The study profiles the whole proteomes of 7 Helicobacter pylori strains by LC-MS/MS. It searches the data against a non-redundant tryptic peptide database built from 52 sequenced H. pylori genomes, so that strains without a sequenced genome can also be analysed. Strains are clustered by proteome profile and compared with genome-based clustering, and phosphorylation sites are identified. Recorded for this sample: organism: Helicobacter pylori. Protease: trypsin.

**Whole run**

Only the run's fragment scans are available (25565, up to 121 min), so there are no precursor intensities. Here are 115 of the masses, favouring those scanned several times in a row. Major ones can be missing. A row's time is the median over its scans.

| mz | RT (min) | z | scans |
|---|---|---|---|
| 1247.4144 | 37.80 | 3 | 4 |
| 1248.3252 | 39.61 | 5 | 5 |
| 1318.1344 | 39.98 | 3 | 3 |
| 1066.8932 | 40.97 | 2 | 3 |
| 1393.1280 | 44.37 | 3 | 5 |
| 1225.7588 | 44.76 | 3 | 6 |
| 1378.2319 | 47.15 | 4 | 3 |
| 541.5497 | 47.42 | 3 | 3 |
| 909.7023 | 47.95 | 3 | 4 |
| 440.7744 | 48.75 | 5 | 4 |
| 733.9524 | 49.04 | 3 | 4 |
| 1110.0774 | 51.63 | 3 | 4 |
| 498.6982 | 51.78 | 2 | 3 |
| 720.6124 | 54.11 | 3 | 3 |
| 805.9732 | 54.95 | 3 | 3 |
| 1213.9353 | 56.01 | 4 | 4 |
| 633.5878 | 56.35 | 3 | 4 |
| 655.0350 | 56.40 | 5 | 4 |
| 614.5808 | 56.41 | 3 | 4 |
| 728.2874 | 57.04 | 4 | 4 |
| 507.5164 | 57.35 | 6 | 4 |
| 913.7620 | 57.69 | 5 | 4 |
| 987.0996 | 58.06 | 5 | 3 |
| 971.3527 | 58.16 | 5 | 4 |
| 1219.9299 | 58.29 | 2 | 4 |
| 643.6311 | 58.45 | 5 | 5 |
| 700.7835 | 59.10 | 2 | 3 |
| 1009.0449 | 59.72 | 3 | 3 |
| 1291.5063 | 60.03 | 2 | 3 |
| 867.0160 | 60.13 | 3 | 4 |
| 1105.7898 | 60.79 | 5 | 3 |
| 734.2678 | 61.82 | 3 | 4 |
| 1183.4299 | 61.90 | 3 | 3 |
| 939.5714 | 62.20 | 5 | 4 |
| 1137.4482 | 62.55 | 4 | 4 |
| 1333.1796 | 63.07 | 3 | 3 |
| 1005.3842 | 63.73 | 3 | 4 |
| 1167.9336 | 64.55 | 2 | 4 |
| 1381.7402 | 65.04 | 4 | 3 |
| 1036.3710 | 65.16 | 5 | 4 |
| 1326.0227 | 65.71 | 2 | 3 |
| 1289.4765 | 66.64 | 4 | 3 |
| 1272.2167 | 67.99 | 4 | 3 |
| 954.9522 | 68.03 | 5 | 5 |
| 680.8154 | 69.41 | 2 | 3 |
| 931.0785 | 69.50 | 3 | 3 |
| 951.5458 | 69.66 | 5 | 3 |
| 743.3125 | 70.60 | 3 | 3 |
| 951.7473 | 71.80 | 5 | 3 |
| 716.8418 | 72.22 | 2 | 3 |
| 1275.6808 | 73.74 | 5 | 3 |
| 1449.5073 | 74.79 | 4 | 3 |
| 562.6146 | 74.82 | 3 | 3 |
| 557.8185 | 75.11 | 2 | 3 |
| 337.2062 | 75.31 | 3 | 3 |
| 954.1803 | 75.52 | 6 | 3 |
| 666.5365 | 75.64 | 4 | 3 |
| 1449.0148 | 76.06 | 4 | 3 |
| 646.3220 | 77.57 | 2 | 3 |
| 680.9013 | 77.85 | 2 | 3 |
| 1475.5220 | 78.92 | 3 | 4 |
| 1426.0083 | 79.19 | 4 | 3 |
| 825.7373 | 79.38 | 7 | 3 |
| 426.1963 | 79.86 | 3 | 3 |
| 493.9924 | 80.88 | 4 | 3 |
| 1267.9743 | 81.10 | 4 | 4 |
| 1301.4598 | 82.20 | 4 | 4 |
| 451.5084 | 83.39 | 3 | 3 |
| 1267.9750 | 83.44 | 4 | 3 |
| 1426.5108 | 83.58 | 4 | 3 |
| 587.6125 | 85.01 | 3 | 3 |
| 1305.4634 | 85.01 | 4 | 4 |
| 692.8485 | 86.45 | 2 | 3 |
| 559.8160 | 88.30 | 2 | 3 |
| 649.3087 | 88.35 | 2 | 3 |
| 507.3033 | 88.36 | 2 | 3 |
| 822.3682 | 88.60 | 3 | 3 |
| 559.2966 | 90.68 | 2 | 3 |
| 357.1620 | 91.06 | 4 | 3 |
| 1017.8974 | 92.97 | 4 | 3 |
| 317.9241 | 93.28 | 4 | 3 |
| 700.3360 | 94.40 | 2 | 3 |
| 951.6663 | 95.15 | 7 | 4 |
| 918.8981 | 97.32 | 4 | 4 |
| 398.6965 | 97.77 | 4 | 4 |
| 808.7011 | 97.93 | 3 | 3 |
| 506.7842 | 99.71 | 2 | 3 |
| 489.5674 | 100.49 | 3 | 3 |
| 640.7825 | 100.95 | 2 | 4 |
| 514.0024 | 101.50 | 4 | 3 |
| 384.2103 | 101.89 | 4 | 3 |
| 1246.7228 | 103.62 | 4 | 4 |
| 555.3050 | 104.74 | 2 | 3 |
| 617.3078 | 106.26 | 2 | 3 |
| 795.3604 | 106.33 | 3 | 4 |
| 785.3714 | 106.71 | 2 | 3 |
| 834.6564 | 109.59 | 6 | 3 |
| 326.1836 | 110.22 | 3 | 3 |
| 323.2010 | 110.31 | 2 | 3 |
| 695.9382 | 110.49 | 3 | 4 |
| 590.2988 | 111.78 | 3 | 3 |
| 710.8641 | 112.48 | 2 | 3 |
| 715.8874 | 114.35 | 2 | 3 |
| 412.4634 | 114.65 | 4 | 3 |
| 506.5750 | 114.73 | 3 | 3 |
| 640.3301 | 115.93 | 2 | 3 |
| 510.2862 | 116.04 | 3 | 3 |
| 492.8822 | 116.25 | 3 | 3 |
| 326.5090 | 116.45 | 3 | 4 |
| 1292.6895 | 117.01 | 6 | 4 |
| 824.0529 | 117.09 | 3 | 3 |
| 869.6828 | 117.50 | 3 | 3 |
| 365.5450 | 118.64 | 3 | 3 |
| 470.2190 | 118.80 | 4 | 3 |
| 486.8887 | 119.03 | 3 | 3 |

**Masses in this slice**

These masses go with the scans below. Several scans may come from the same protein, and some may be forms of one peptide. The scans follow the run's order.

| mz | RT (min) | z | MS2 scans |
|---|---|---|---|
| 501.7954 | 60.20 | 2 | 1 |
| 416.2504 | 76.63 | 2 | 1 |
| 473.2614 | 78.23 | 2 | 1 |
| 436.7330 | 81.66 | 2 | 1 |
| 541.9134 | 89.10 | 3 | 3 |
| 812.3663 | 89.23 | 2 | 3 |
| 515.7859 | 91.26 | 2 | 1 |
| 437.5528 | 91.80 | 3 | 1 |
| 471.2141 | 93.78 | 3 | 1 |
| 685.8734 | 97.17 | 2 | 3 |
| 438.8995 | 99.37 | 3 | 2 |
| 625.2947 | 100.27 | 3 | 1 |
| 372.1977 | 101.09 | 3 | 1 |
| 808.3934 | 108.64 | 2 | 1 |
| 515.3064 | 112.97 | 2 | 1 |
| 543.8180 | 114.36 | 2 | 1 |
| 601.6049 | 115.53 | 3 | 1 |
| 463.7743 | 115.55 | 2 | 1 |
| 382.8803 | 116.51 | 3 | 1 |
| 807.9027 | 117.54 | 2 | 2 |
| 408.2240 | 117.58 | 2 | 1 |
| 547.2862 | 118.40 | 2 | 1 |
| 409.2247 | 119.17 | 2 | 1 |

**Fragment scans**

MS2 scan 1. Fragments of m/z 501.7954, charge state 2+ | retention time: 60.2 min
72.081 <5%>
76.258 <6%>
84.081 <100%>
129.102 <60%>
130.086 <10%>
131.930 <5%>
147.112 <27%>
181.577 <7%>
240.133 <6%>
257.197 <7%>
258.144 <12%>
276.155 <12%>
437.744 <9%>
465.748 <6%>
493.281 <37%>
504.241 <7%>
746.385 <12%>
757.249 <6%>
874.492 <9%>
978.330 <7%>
Annotated peaks: 147.112: y1, 276.155: y2, 746.385: y6, 874.492: y7, 437.744: y7++, 257.197: b2, 258.144: b4++, 129.102: y1-H2O, 130.086: y1-NH3, 493.281: precursor-NH3++, 72.081: immonium V, 84.081: immonium K-NH3
First choice: KKEELVEK, 90%
Source protein: a variant or close relative of C4-type zinc ribbon domain-containing protein (HGK51_04675, A0ABD7CCL2)

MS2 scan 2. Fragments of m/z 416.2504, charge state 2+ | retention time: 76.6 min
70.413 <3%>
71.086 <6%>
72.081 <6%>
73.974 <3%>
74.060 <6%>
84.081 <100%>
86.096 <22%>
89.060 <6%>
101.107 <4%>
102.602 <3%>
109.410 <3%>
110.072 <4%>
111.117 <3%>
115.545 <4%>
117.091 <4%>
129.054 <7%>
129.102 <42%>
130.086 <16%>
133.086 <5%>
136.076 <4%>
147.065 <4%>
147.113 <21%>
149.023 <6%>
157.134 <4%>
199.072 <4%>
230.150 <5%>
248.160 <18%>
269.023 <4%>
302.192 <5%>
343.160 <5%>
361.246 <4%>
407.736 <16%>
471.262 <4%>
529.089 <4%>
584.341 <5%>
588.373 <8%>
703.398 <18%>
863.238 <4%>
Annotated peaks: 147.113: y1, 248.160: y2, 361.246: y3, 588.373: y6, 703.398: y7, 471.262: b5, 584.341: b6, 129.102: y1-H2O, 130.086: y1-NH3, 230.150: y2-H2O, 101.107: a1, 407.736: precursor-NH3++, 343.160: int N[Deamidated]GGI, 74.060: immonium T, 84.081: immonium K-NH3, 86.096: immonium L/I
First choice: KN[Deamidated]GGIITK, 99%
Source protein: Glutathione hydrolase proenzyme (ggt, A0AAE7PBS4)

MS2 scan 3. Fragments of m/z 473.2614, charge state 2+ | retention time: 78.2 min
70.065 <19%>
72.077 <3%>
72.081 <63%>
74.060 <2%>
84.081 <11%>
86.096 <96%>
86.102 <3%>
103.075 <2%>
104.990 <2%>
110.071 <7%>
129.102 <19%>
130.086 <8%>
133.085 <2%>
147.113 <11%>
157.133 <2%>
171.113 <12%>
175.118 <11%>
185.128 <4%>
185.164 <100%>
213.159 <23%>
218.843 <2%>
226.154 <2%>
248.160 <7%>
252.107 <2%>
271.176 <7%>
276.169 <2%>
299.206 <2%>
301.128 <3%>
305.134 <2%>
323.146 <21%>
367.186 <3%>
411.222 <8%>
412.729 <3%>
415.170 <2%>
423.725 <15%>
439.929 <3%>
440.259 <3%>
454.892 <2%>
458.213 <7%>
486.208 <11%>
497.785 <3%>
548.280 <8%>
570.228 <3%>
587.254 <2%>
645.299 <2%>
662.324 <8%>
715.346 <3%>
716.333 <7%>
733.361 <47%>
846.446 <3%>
Annotated peaks: 147.113: y1, 248.160: y2, 411.222: y3, 548.280: y4, 662.324: y5, 733.361: y6, 367.186: y6++, 846.446: y7, 423.725: y7++, 213.159: b2, 129.102: y1-H2O, 130.086: y1-NH3, 645.299: y5-NH3, 715.346: y6-H2O, 716.333: y6-NH3, 185.164: a2, 157.133: int IA-CO, 185.128: int IA, 252.107: int NH, 301.128: int HY, 323.146: int ANH, 415.170: int NHY, 486.208: int ANHY, 72.081: immonium V, 74.060: immonium T, 84.081: immonium K-NH3, 86.096: immonium L/I, 110.071: immonium H
First choice: VIANHYTK, 99%
Source protein: ATP F0F1 synthase subunit delta (B0X56_00680, A0ABD6QZ29)

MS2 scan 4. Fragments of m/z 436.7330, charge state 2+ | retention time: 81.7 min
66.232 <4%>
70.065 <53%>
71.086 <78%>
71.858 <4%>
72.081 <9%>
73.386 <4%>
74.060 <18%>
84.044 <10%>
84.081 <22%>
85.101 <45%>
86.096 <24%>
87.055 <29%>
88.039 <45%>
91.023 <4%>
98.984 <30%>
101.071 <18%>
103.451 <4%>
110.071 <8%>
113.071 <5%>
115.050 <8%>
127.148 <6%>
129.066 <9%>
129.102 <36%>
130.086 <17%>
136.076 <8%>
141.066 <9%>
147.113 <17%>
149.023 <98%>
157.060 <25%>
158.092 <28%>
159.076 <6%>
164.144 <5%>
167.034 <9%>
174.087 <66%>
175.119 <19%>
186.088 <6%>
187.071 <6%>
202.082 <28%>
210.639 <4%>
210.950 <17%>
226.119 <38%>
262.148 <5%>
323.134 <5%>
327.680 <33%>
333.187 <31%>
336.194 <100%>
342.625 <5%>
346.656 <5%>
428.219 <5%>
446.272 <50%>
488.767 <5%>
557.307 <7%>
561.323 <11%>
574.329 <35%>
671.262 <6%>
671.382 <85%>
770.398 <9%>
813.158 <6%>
Annotated peaks: 175.119: y1, 262.148: y2, 333.187: y3, 446.272: y4, 574.329: y5, 671.382: y6, 336.194: y6++, 202.082: b2, 158.092: y1-NH3, 557.307: y5-NH3, 327.680: y6-NH3++, 87.055: a1, 174.087: a2, 428.219: precursor-NH3++, 141.066: int AS-H2O, 159.076: int AS, 226.119: int PQ, 70.065: immonium P, 84.044: immonium Q-NH3, 86.096: immonium L/I, 101.071: immonium Q
First choice: NSPQLASR, 99%
Source protein: a variant or close relative of Membrane protein (AA973_04150, A0A1A9H8U9)

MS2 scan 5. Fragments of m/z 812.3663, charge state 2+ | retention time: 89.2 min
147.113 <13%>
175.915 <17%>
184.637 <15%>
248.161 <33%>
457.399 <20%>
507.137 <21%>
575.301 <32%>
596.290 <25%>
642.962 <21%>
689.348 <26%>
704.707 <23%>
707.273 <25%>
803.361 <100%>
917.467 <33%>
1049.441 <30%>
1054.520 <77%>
Annotated peaks: 147.113: y1, 248.161: y2, 575.301: y5, 689.348: y6, 917.467: y8, 1054.520: y9, 596.290: y10++, 707.273: b6, 1049.441: b9, 803.361: precursor-H2O++
First choice: ESSEHHLDNPTETK, 99%
Source protein: a variant or close relative of Cag pathogenicity island protein 7 (cag7, A0A2Z5VER1)

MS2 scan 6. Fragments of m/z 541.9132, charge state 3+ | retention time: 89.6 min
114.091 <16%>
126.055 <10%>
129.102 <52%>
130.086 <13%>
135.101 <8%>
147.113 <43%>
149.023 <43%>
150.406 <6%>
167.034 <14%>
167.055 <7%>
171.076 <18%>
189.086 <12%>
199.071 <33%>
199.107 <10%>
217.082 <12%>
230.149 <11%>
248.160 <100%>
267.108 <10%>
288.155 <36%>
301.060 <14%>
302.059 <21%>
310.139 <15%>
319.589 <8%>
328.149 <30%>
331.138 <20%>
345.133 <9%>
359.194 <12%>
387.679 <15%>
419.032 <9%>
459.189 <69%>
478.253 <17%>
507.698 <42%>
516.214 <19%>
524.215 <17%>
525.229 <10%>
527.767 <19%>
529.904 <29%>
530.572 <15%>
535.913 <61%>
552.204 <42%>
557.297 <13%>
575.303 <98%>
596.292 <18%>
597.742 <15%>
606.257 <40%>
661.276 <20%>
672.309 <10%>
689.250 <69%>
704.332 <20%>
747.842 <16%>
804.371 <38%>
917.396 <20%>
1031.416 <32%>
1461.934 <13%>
Same neutral mass as scan 5, in a different charge state and at about the same time. Shared peaks include scan 5's y1, y2, y5 and y10++.
Annotated peaks: 147.113: y1, 248.160: y2, 478.253: y4, 575.303: y5, 288.155: y5++, 804.371: y7, 527.767: y9++, 596.292: y10++, 704.332: y12++, 747.842: y13++, 217.082: b2, 129.102: y1-H2O, 130.086: y1-NH3, 230.149: y2-H2O, 359.194: y3-H2O, 557.297: y5-H2O, 199.071: b2-H2O, 552.204: b5-H2O, 345.133: b6-H2O++, 459.189: b8-H2O++, 1031.416: b9-H2O, 516.214: b9-H2O++, 189.086: a2, 535.913: precursor-H2O+++, 199.107: int PT, 267.108: int EH, 310.139: int PTE-H2O, 328.149: int PTE
First choice: ESSEHHLDNPTETK, 99%
Source protein: a variant or close relative of Cag pathogenicity island protein 7 (cag7, A0A2Z5VER1)

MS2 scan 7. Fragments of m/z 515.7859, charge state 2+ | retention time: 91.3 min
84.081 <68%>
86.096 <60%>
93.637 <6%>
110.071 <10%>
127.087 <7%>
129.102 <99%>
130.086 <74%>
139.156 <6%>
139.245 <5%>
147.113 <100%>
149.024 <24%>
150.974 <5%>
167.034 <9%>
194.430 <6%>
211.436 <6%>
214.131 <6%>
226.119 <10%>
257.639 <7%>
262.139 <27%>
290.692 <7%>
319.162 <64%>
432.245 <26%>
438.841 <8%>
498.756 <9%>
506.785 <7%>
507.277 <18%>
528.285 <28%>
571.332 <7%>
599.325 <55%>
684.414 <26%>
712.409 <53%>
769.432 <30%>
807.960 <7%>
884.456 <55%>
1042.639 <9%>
Annotated peaks: 147.113: y1, 262.139: y2, 319.162: y3, 432.245: y4, 214.131: b1, 528.285: b4, 599.325: b5, 712.409: b6, 769.432: b7, 884.456: b8, 129.102: y1-H2O, 130.086: y1-NH3, 571.332: a5, 684.414: a6, 506.785: precursor-H2O++, 507.277: precursor-NH3++, 84.081: immonium K-NH3, 86.096: immonium L/I
First choice: [Carbamidomethyl]-RLNSALGDK, 85%
Source protein: Aminopeptidase P family protein (HG562_02295, A0AAE7P767)

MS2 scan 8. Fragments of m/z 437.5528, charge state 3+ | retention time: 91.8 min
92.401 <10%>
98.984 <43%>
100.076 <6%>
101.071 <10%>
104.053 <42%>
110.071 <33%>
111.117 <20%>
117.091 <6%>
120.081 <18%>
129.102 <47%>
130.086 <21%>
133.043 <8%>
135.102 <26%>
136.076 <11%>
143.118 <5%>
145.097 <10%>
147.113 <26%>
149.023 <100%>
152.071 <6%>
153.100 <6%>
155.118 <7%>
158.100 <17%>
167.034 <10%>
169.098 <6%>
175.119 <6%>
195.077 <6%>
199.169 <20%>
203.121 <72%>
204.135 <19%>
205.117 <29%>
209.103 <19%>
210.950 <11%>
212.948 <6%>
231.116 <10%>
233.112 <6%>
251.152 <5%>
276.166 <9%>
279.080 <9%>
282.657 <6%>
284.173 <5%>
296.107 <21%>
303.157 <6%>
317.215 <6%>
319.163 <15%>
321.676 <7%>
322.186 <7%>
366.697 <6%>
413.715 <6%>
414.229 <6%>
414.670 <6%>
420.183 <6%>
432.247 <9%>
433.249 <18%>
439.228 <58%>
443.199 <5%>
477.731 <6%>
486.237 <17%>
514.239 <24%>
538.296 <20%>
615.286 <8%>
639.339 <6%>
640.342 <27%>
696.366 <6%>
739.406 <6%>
Annotated peaks: 175.119: y1, 276.166: y2, 439.228: y3, 538.296: y4, 639.339: y5, 696.366: y6, 443.199: b4, 514.239: b5, 615.286: b6, 486.237: a5, 136.076: immonium Y
First choice: NRN[Deamidated]GATGTVYTR, 65% or N[Deamidated]RNGATGTVYTR, 25%
Too few site-determining ions to place the modification firmly.
Source protein: Replicative DNA helicase DnaB (dnaB, O25916)

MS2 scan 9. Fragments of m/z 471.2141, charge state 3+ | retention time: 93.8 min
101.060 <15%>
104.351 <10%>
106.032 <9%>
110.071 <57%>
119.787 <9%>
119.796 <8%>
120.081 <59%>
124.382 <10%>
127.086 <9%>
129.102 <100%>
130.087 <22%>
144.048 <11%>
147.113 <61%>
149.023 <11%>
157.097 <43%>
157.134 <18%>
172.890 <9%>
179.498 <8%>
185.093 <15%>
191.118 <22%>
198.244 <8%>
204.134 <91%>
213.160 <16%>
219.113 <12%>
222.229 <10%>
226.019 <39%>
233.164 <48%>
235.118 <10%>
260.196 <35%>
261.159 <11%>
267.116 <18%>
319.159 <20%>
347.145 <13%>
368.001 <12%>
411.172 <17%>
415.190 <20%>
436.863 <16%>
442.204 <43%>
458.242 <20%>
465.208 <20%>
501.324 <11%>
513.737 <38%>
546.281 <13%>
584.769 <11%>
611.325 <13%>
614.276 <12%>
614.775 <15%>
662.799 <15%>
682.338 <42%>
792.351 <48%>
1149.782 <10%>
Annotated peaks: 147.113: y1, 204.134: y2, 319.159: y3, 792.351: y7, 465.208: y8++, 513.737: y9++, 614.276: y11++, 662.799: y12++, 442.204: y12+++, 185.093: b2, 129.102: y1-H2O, 130.087: y1-NH3, 157.097: a2, 110.071: immonium H, 614.775: y11++ 13C
First choice: SPNSPHC[Carbamidomethyl]AIES[Formyl]GK, 90%
Source protein: a variant or close relative of GMP synthase [glutamine-hydrolyzing] (guaA, A0A518YEC5)

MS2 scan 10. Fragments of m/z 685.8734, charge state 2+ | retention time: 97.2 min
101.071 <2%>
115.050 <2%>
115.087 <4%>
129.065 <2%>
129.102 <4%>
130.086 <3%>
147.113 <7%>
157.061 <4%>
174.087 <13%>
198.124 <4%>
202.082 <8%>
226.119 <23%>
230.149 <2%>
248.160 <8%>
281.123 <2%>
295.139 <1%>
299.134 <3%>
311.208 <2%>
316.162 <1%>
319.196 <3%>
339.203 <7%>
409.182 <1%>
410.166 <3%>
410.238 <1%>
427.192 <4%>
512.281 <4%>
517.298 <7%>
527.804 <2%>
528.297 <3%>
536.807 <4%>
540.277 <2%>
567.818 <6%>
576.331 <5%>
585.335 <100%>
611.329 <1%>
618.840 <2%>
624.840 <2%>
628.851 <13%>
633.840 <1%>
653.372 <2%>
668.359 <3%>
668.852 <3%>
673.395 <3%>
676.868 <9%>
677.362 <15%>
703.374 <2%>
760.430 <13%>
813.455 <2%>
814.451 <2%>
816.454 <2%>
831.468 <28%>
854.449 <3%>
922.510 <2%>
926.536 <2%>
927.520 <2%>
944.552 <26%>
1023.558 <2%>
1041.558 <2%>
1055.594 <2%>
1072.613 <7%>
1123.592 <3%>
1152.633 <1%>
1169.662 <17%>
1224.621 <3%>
Compared with scan 4, the neutral mass is about 498.28 Da heavier. Shared peaks include that scan's b2. Moved by the same mass: scan 4's y1 to 673.395 (y6 here), y2 to 760.430 (y7 here), y3 to 831.468 (y8 here), y4 to 944.552 (y9 here), y5 to 1072.613 (y10 here).
Annotated peaks: 147.113: y1, 248.160: y2, 319.196: y3, 517.298: y5, 673.395: y6, 760.430: y7, 831.468: y8, 944.552: y9, 1072.613: y10, 536.807: y10++, 1169.662: y11, 585.335: y11++, 628.851: y12++, 202.082: b2, 299.134: b3, 427.192: b4, 540.277: b5, 854.449: b8, 1123.592: b11, 1224.621: b12, 129.102: y1-H2O, 130.086: y1-NH3, 230.149: y2-H2O, 813.455: y8-H2O, 926.536: y9-H2O, 927.520: y9-NH3, 527.804: y10-H2O++, 528.297: y10-NH3++, 1152.633: y11-NH3, 576.331: y11-H2O++, 281.123: b3-H2O, 409.182: b4-H2O, 410.166: b4-NH3, 174.087: a2, 512.281: a5, 676.868: precursor-H2O++, 677.362: precursor-NH3++, 198.124: int PQ-CO, 226.119: int PQ, 339.203: int PQL, 410.238: int PQLA, 653.372: int PQLASR, 101.071: immonium Q, 814.451: y8-H2O 13C
First choice: NSPQLASRPTATK, 99%
Source protein: a variant or close relative of Membrane protein (AA973_04150, A0A1A9H8U9)

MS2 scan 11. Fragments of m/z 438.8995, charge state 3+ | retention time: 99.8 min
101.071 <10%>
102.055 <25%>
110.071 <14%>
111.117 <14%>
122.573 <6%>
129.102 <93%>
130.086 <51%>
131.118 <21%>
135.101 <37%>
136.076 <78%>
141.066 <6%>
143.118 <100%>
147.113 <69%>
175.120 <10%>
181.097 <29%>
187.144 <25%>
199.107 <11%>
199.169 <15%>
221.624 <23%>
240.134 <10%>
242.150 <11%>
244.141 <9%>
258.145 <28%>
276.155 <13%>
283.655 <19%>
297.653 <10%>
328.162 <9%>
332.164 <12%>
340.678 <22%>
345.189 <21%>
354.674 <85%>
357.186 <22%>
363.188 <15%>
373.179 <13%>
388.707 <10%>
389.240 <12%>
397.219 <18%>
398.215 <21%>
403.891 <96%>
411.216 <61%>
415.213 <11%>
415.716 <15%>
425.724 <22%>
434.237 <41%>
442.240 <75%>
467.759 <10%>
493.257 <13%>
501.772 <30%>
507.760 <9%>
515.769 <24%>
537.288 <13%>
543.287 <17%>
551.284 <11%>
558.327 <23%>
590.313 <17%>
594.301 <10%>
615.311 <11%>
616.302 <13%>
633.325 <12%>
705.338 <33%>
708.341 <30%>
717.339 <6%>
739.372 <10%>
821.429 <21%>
Annotated peaks: nothing assigned
First choice: no reliable match

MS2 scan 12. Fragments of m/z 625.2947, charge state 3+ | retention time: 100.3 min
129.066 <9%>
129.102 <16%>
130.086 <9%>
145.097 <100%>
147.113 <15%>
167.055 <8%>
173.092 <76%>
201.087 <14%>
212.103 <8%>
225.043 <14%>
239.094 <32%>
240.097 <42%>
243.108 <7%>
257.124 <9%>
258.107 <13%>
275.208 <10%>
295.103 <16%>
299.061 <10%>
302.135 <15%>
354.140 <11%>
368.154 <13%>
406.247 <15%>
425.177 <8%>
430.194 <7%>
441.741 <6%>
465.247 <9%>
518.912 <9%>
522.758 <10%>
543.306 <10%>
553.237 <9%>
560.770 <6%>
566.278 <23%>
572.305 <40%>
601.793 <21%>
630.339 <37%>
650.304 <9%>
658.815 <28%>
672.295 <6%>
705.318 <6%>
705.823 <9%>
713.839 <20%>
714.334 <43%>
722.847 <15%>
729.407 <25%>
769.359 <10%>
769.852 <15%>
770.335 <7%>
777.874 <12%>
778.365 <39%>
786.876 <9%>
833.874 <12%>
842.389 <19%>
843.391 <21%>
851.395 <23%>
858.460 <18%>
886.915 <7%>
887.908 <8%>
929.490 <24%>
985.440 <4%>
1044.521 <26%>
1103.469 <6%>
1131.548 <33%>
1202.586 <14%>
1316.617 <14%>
Annotated peaks: 147.113: y1, 275.208: y2, 406.247: y3, 543.306: y4, 630.339: y5, 729.407: y6, 929.490: y8, 465.247: y8++, 1044.521: y9, 522.758: y9++, 1131.548: y10, 566.278: y10++, 1202.586: y11, 601.793: y11++, 1316.617: y12, 658.815: y12++, 722.847: y13++, 786.876: y14++, 851.395: y15++, 886.915: y16++, 173.092: b2, 302.135: b3, 430.194: b4, 672.295: b6, 129.102: y1-H2O, 130.086: y1-NH3, 650.304: y12-NH3++, 713.839: y13-H2O++, 714.334: y13-NH3++, 777.874: y14-H2O++, 778.365: y14-NH3++, 842.389: y15-H2O++, 145.097: a2, 201.087: int AE, 240.097: int EQ-H2O, 243.108: int QN, 257.124: int QQ, 258.107: int EQ
First choice: TAEQQNASDAEVSHMKK, 99%
Source protein: DUF465 domain-containing protein (AA973_05620, A0A024C2Q9)

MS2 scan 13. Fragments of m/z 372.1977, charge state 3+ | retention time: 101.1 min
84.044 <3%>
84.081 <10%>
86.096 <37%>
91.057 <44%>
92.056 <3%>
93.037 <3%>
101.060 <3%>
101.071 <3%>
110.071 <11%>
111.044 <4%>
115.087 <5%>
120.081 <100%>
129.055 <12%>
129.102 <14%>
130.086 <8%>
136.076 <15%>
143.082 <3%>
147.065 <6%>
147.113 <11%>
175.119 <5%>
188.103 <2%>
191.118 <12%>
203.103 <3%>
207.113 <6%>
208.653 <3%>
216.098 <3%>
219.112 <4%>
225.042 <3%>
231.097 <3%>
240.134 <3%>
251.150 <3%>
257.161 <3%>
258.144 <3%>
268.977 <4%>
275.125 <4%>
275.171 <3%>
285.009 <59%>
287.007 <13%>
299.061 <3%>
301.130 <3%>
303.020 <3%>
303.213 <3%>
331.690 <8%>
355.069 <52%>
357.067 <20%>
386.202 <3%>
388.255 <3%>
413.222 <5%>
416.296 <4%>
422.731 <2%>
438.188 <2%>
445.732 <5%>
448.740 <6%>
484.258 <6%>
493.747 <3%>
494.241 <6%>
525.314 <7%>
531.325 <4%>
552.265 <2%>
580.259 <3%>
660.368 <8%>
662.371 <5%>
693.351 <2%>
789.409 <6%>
Annotated peaks: 147.113: y1, 275.171: y2, 388.255: y3, 525.314: y4, 662.371: y5, 331.690: y5++, 413.222: y6++, 448.740: y7++, 484.258: y8++, 219.112: b2, 129.102: y1-H2O, 130.086: y1-NH3, 257.161: y2-H2O, 258.144: y2-NH3, 191.118: a2, 115.087: int AA-CO, 143.082: int AA, 251.150: int HL, 275.125: int HH, 301.130: int YH, 438.188: int YHH, 84.044: immonium Q-NH3, 84.081: immonium K-NH3, 86.096: immonium L/I, 101.071: immonium Q, 110.071: immonium H, 120.081: immonium F, 136.076: immonium Y
First choice: FAAYHHLQK, 99%
Source protein: Outer membrane protein assembly factor BamA (bamA, O25369)

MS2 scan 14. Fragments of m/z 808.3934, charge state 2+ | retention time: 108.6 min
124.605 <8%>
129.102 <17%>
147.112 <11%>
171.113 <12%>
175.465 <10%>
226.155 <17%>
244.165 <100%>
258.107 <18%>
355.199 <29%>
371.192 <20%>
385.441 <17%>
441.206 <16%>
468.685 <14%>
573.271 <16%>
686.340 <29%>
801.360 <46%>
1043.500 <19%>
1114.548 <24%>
Annotated peaks: 147.112: y1, 244.165: y2, 686.340: y6, 801.360: y7, 1043.500: y9, 1114.548: y10, 171.113: b2, 371.192: b4, 573.271: b6, 129.102: y1-H2O, 226.155: y2-H2O, 355.199: y3-NH3, 258.107: int EQ
First choice: LGEAMANKN[Deamidated]NAEQPK, 60% or LGEAMANKNN[Deamidated]AEQPK, 10% or LGEAMAN[Deamidated]KNNAEQPK, 10% or LGEAMANKNNAEQ[Deamidated]PK, 5%
Source protein: Chaperone protein DnaK (dnaK, P55994)

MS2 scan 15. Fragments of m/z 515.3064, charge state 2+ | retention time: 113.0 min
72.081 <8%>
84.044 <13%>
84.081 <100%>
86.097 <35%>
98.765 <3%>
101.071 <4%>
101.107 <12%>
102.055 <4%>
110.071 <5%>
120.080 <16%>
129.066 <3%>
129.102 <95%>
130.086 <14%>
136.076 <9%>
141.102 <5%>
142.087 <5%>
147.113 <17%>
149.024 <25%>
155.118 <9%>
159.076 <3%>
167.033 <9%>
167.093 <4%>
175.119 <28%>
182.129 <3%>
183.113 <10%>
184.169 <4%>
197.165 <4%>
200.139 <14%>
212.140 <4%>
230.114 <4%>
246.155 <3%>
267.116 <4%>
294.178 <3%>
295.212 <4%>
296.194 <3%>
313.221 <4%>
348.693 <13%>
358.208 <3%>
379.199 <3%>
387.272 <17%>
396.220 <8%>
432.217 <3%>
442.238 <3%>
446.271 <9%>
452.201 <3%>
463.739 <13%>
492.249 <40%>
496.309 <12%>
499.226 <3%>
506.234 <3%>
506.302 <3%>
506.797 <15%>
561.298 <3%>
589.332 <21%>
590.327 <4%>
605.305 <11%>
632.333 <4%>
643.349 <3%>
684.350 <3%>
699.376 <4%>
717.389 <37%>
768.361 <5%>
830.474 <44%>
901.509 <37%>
Annotated peaks: 175.119: y1, 387.272: y3, 589.332: y5, 717.389: y6, 830.474: y7, 901.509: y8, 200.139: b2, 313.221: b3, 699.376: y6-H2O, 182.129: b2-H2O, 183.113: b2-NH3, 295.212: b3-H2O, 296.194: b3-NH3, 212.140: b4-H2O++, 101.107: a1, 506.302: precursor-H2O++, 506.797: precursor-NH3++, 72.081: immonium V, 84.044: immonium Q-NH3, 84.081: immonium K-NH3, 86.097: immonium L/I, 101.071: immonium Q
First choice: KAIQSDIVR, 99%
Source protein: Flagellin A (flaA, P0A0S1)

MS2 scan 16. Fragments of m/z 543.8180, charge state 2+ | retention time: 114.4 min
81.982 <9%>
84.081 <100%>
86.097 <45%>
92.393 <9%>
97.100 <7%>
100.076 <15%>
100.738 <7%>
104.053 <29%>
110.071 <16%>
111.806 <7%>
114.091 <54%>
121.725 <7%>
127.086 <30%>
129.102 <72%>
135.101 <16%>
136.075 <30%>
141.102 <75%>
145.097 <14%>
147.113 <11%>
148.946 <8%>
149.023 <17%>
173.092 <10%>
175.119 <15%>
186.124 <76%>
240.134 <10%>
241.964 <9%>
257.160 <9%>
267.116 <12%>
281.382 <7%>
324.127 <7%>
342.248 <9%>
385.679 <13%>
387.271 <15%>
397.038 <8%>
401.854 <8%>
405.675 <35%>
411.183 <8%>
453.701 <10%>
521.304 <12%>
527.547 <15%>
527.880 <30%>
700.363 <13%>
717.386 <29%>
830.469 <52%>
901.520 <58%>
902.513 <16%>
Compared with scan 15, this peptide measures about 57.02 Da heavier. Shared peaks include that scan's y1, y3, y6 and y7. Shifted by that mass: that scan's b2 to 257.160.
Annotated peaks: 175.119: y1, 387.271: y3, 717.386: y6, 830.469: y7, 257.160: b2, 700.363: b6, 240.134: b2-NH3, 342.248: a3, 86.097: immonium L/I
First choice: K[Carbamidomethyl]AIQSDIVR, 75% or [Carbamidomethyl]-KAIQSDIVR, 15%
Too few site-determining ions to place the modification firmly.
Source protein: Flagellin A (flaA, P0A0S1)

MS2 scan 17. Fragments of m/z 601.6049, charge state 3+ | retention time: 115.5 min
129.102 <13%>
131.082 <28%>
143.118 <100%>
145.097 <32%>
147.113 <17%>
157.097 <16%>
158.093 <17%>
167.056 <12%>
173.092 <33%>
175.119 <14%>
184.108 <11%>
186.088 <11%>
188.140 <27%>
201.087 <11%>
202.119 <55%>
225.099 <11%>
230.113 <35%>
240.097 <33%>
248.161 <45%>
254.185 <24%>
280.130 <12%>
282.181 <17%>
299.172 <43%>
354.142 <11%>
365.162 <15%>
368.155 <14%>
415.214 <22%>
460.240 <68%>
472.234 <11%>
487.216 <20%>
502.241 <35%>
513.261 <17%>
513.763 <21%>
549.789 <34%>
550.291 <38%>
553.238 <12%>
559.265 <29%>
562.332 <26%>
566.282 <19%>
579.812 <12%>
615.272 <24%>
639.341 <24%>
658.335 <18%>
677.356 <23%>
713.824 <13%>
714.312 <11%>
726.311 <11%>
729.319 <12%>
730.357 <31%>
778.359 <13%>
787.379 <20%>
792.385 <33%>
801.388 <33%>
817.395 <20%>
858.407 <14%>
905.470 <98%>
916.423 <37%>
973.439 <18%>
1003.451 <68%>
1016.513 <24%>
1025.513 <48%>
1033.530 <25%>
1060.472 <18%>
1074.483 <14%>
Annotated peaks: 147.113: y1, 415.214: y3, 502.241: y4, 730.357: y6, 801.388: y7, 916.423: y8, 1003.451: y9, 1074.483: y10, 230.113: b2, 487.216: b4, 615.272: b5, 729.319: b6, 129.102: y1-H2O, 713.824: y13-H2O++, 714.312: y13-NH3++, 778.359: y14-H2O++, 131.082: a1, 202.119: a2
First choice: [Carbamidomethyl]-TAEQQNASDAEVSHMK, 60% or TAE[Carbamidomethyl]QQNASDAEVSHMK, 5%
Too few site-determining ions to place the modification firmly.
Source protein: DUF465 domain-containing protein (AA973_05620, A0A024C2Q9), if the peptide is right

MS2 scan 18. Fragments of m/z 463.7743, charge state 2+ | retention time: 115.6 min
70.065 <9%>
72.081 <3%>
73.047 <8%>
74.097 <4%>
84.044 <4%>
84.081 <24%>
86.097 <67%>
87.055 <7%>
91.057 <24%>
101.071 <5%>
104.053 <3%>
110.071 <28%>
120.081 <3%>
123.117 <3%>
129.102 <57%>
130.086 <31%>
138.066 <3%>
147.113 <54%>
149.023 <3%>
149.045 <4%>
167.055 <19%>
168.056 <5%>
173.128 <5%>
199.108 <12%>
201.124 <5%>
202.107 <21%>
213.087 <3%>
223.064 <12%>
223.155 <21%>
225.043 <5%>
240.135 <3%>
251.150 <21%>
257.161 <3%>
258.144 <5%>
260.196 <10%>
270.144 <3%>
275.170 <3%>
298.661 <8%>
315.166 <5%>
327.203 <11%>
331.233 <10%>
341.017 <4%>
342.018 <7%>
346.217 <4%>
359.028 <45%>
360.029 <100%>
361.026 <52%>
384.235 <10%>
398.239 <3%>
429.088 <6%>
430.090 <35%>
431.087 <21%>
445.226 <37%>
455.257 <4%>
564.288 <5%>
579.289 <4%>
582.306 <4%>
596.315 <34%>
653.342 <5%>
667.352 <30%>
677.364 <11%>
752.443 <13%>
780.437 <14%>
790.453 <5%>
Annotated peaks: 147.113: y1, 260.196: y2, 331.233: y3, 384.235: b3, 596.315: b5, 298.661: b5++, 667.352: b6, 780.437: b7, 129.102: y1-H2O, 130.086: y1-NH3, 579.289: b5-NH3, 752.443: a7, 455.257: precursor-NH3++, 70.065: immonium P, 84.081: immonium K-NH3, 86.097: immonium L/I, 87.055: immonium N
First choice: RLNPDALK, 90%
Source protein: Bifunctional dihydropteroate synthase/dihydropteroate reductase (folP, O25830)

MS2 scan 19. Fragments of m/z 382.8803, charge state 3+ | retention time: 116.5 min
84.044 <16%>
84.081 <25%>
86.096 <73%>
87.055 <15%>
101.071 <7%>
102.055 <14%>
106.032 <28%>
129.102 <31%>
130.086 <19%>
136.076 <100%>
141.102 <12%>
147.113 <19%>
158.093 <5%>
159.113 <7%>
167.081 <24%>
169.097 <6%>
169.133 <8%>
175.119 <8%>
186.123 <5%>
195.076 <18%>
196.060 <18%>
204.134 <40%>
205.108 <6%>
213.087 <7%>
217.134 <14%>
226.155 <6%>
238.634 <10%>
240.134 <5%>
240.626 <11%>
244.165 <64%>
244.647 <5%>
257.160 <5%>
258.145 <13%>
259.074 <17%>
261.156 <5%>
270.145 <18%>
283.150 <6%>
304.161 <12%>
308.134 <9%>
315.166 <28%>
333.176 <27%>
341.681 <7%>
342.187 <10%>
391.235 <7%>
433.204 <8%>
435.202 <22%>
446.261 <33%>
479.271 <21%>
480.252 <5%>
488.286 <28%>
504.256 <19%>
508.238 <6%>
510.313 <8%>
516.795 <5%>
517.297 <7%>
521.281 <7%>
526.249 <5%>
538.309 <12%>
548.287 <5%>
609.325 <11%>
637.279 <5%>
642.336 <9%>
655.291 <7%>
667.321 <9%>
Annotated peaks: 147.113: y1, 333.176: y2, 446.261: y3, 609.325: y4, 516.795: y8++, 342.187: b3, 538.309: b5, 129.102: y1-H2O, 130.086: y1-NH3, 315.166: y2-H2O, 521.281: b5-NH3, 87.055: a1, 158.093: a2, 510.313: a5, 84.081: immonium K-NH3, 86.096: immonium L/I, 136.076: immonium Y
First choice: NARPVYLE[Carbamidomethyl]K, 75%
Source protein: Superoxide dismutase [Fe] (sodB, P43312), if the peptide is right

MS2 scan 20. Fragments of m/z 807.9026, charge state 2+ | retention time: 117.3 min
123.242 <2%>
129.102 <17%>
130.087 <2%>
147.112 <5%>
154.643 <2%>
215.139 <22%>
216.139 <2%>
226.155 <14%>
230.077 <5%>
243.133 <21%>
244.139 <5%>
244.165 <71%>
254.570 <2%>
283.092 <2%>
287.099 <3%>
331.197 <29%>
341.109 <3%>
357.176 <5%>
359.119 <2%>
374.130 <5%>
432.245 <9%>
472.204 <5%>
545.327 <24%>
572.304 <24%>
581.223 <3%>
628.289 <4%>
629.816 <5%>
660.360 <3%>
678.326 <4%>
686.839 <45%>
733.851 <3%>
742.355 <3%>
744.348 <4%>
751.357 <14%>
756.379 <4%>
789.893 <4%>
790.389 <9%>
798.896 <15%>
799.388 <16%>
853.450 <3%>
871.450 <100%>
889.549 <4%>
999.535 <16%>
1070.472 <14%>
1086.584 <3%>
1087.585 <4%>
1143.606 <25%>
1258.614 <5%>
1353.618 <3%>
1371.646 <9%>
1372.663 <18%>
Annotated peaks: 147.112: y1, 244.165: y2, 331.197: y3, 432.245: y4, 545.327: y5, 660.360: y6, 871.450: y8, 999.535: y9, 1086.584: y10, 1143.606: y11, 572.304: y11++, 1258.614: y12, 629.816: y12++, 1372.663: y13, 686.839: y13++, 751.357: y14++, 243.133: b2, 357.176: b3, 472.204: b4, 744.348: b7, 1070.472: b10, 1371.646: b13, 129.102: y1-H2O, 130.087: y1-NH3, 226.155: y2-H2O, 756.379: y7-H2O, 853.450: y8-H2O, 678.326: y13-NH3++, 742.355: y14-H2O++, 1353.618: b13-H2O, 215.139: a2, 798.896: precursor-H2O++, 799.388: precursor-NH3++, 230.077: int ND, 287.099: int NDG, 341.109: int END-H2O, 359.119: int END, 374.130: int NDGS, 628.289: int PNDLTS, 244.139: b2 13C, 1087.585: y10 13C
First choice: LENDGSKPNDLTSPK, 99%
Source protein: Outer membrane protein assembly factor BamA (bamA, O25369)

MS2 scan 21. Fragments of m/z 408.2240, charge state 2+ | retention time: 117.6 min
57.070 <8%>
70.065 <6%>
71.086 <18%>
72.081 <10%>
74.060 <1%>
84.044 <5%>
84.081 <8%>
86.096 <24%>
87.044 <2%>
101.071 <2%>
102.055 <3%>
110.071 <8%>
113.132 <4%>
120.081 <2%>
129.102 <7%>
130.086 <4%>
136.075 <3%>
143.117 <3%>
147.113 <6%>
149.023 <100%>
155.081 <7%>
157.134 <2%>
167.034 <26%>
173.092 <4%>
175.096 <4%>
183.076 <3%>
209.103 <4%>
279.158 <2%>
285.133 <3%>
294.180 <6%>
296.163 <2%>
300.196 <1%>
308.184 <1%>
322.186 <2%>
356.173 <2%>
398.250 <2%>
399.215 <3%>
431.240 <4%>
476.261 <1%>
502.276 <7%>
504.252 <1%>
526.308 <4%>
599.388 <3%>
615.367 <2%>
Annotated peaks: 147.113: y1, 294.180: y2, 431.240: y3, 502.276: y4, 615.367: y5, 308.184: y5++, 129.102: y1-H2O, 130.086: y1-NH3, 183.076: b2-H2O, 296.163: b3-H2O, 504.252: b5-H2O, 102.055: a1, 173.092: a2, 399.215: precursor-H2O++, 322.186: int LAH, 356.173: int AHF, 84.044: immonium E-H2O, 84.081: immonium K-NH3, 86.096: immonium L/I, 110.071: immonium H, 120.081: immonium F
First choice: EALAHFK, 90%
Source protein: Uracil-DNA glycosylase (HGK51_03190, A0ABD7CF24)

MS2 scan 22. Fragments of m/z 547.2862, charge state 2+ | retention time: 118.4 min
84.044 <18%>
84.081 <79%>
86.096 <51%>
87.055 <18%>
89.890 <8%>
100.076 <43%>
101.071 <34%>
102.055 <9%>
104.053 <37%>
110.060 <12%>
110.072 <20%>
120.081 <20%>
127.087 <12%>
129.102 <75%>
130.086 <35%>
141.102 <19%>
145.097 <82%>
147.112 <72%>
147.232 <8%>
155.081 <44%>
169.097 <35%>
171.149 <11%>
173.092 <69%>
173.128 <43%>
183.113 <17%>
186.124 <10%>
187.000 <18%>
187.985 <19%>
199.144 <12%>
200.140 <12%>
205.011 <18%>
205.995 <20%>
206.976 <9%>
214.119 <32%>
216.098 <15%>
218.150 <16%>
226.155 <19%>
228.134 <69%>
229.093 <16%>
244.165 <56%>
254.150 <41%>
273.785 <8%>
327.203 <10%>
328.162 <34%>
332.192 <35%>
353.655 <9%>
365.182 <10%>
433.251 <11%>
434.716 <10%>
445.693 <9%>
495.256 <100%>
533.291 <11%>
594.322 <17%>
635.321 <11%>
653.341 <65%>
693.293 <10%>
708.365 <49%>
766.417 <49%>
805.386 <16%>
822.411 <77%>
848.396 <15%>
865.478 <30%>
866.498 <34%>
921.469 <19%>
Annotated peaks: 147.112: y1, 218.150: y2, 332.192: y3, 495.256: y4, 594.322: y5, 708.365: y6, 822.411: y7, 921.469: y8, 173.092: b2, 129.102: y1-H2O, 130.086: y1-NH3, 200.140: y2-H2O, 805.386: y7-NH3, 155.081: b2-H2O, 254.150: b3-H2O, 145.097: a2, 244.165: a3, 328.162: int VNN, 84.081: immonium K-NH3, 87.055: immonium N
First choice: ATVNNVYNAK, 99%
Source protein: Adhesin-binding fucosylated histo-blood group antigen (babB, Q7WV77)

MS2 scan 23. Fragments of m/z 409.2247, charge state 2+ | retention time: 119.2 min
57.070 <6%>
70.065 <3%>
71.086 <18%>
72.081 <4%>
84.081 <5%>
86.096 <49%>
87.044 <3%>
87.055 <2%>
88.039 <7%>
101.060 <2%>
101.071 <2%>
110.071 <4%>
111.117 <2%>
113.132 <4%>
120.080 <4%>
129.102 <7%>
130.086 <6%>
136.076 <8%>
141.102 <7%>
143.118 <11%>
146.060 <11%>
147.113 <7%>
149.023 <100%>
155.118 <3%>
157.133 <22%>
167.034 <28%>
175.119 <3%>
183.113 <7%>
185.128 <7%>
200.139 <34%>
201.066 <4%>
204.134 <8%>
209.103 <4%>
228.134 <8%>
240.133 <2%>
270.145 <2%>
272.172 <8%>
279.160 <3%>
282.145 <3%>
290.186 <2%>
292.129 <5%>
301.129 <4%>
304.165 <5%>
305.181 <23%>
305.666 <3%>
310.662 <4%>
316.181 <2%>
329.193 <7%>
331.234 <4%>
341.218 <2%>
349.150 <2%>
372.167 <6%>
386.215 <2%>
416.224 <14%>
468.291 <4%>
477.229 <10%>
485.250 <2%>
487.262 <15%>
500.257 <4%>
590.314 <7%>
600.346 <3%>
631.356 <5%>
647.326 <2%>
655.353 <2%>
Annotated peaks: nothing assigned
First choice: unassigned

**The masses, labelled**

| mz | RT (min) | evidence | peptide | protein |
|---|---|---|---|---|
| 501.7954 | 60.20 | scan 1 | KKEELVEK | a variant or close relative of C4-type zinc ribbon domain-containing protein (A0ABD7CCL2) |
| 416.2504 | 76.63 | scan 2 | KN[Deamidated]GGIITK | ggt |
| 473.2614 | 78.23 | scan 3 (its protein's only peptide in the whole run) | VIANHYTK | ATP F0F1 synthase subunit delta (A0ABD6QZ29) (rests on one peptide) |
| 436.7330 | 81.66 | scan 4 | NSPQLASR | a variant or close relative of Membrane protein (A0A1A9H8U9) |
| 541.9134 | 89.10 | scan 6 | ESSEHHLDNPTETK | a variant or close relative of cag7 |
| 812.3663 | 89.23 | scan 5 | ESSEHHLDNPTETK | a variant or close relative of cag7 |
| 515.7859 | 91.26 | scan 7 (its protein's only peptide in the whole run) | [Carbamidomethyl]-RLNSALGDK | Aminopeptidase P family protein (A0AAE7P767) (rests on one peptide) |
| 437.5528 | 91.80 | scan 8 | NRN[Deamidated]GATGTVYTR (site uncertain) | dnaB |
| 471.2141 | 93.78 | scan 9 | SPNSPHC[Carbamidomethyl]AIES[Formyl]GK | a variant or close relative of guaA |
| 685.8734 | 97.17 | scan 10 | NSPQLASRPTATK | a variant or close relative of Membrane protein (A0A1A9H8U9) |
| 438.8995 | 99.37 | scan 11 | unlabelled | - |
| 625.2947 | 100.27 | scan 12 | TAEQQNASDAEVSHMKK | DUF465 domain-containing protein (A0A024C2Q9) |
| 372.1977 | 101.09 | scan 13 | FAAYHHLQK | bamA |
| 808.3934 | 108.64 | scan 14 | LGEAMANKN[Deamidated]NAEQPK (uncertain) | dnaK |
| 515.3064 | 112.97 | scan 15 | KAIQSDIVR | flaA |
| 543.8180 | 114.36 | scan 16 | K[Carbamidomethyl]AIQSDIVR (site uncertain) | flaA |
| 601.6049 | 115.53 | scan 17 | [Carbamidomethyl]-TAEQQNASDAEVSHMK (uncertain) | DUF465 domain-containing protein (A0A024C2Q9), if the peptide is right |
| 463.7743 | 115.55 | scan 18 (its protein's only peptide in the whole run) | RLNPDALK | folP (rests on one peptide) |
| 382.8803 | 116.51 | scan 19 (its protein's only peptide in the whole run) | NARPVYLE[Carbamidomethyl]K (uncertain) | sodB, if the peptide is right (rests on one peptide) |
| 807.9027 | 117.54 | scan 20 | LENDGSKPNDLTSPK | bamA |
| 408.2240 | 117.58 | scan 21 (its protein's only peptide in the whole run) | EALAHFK | Uracil-DNA glycosylase (A0ABD7CF24) (rests on one peptide) |
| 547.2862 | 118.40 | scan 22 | ATVNNVYNAK | babB |
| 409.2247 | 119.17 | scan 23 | unlabelled | - |

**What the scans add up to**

- Scans 4 and 10: 2 peptides of Membrane protein (AA973_04150, A0A1A9H8U9) or of its close relatives.
- Scans 13 and 20: 2 peptides of Outer membrane protein assembly factor BamA (bamA, O25369). These scans cover residues 21-35 and 720-728 of its 916 residues.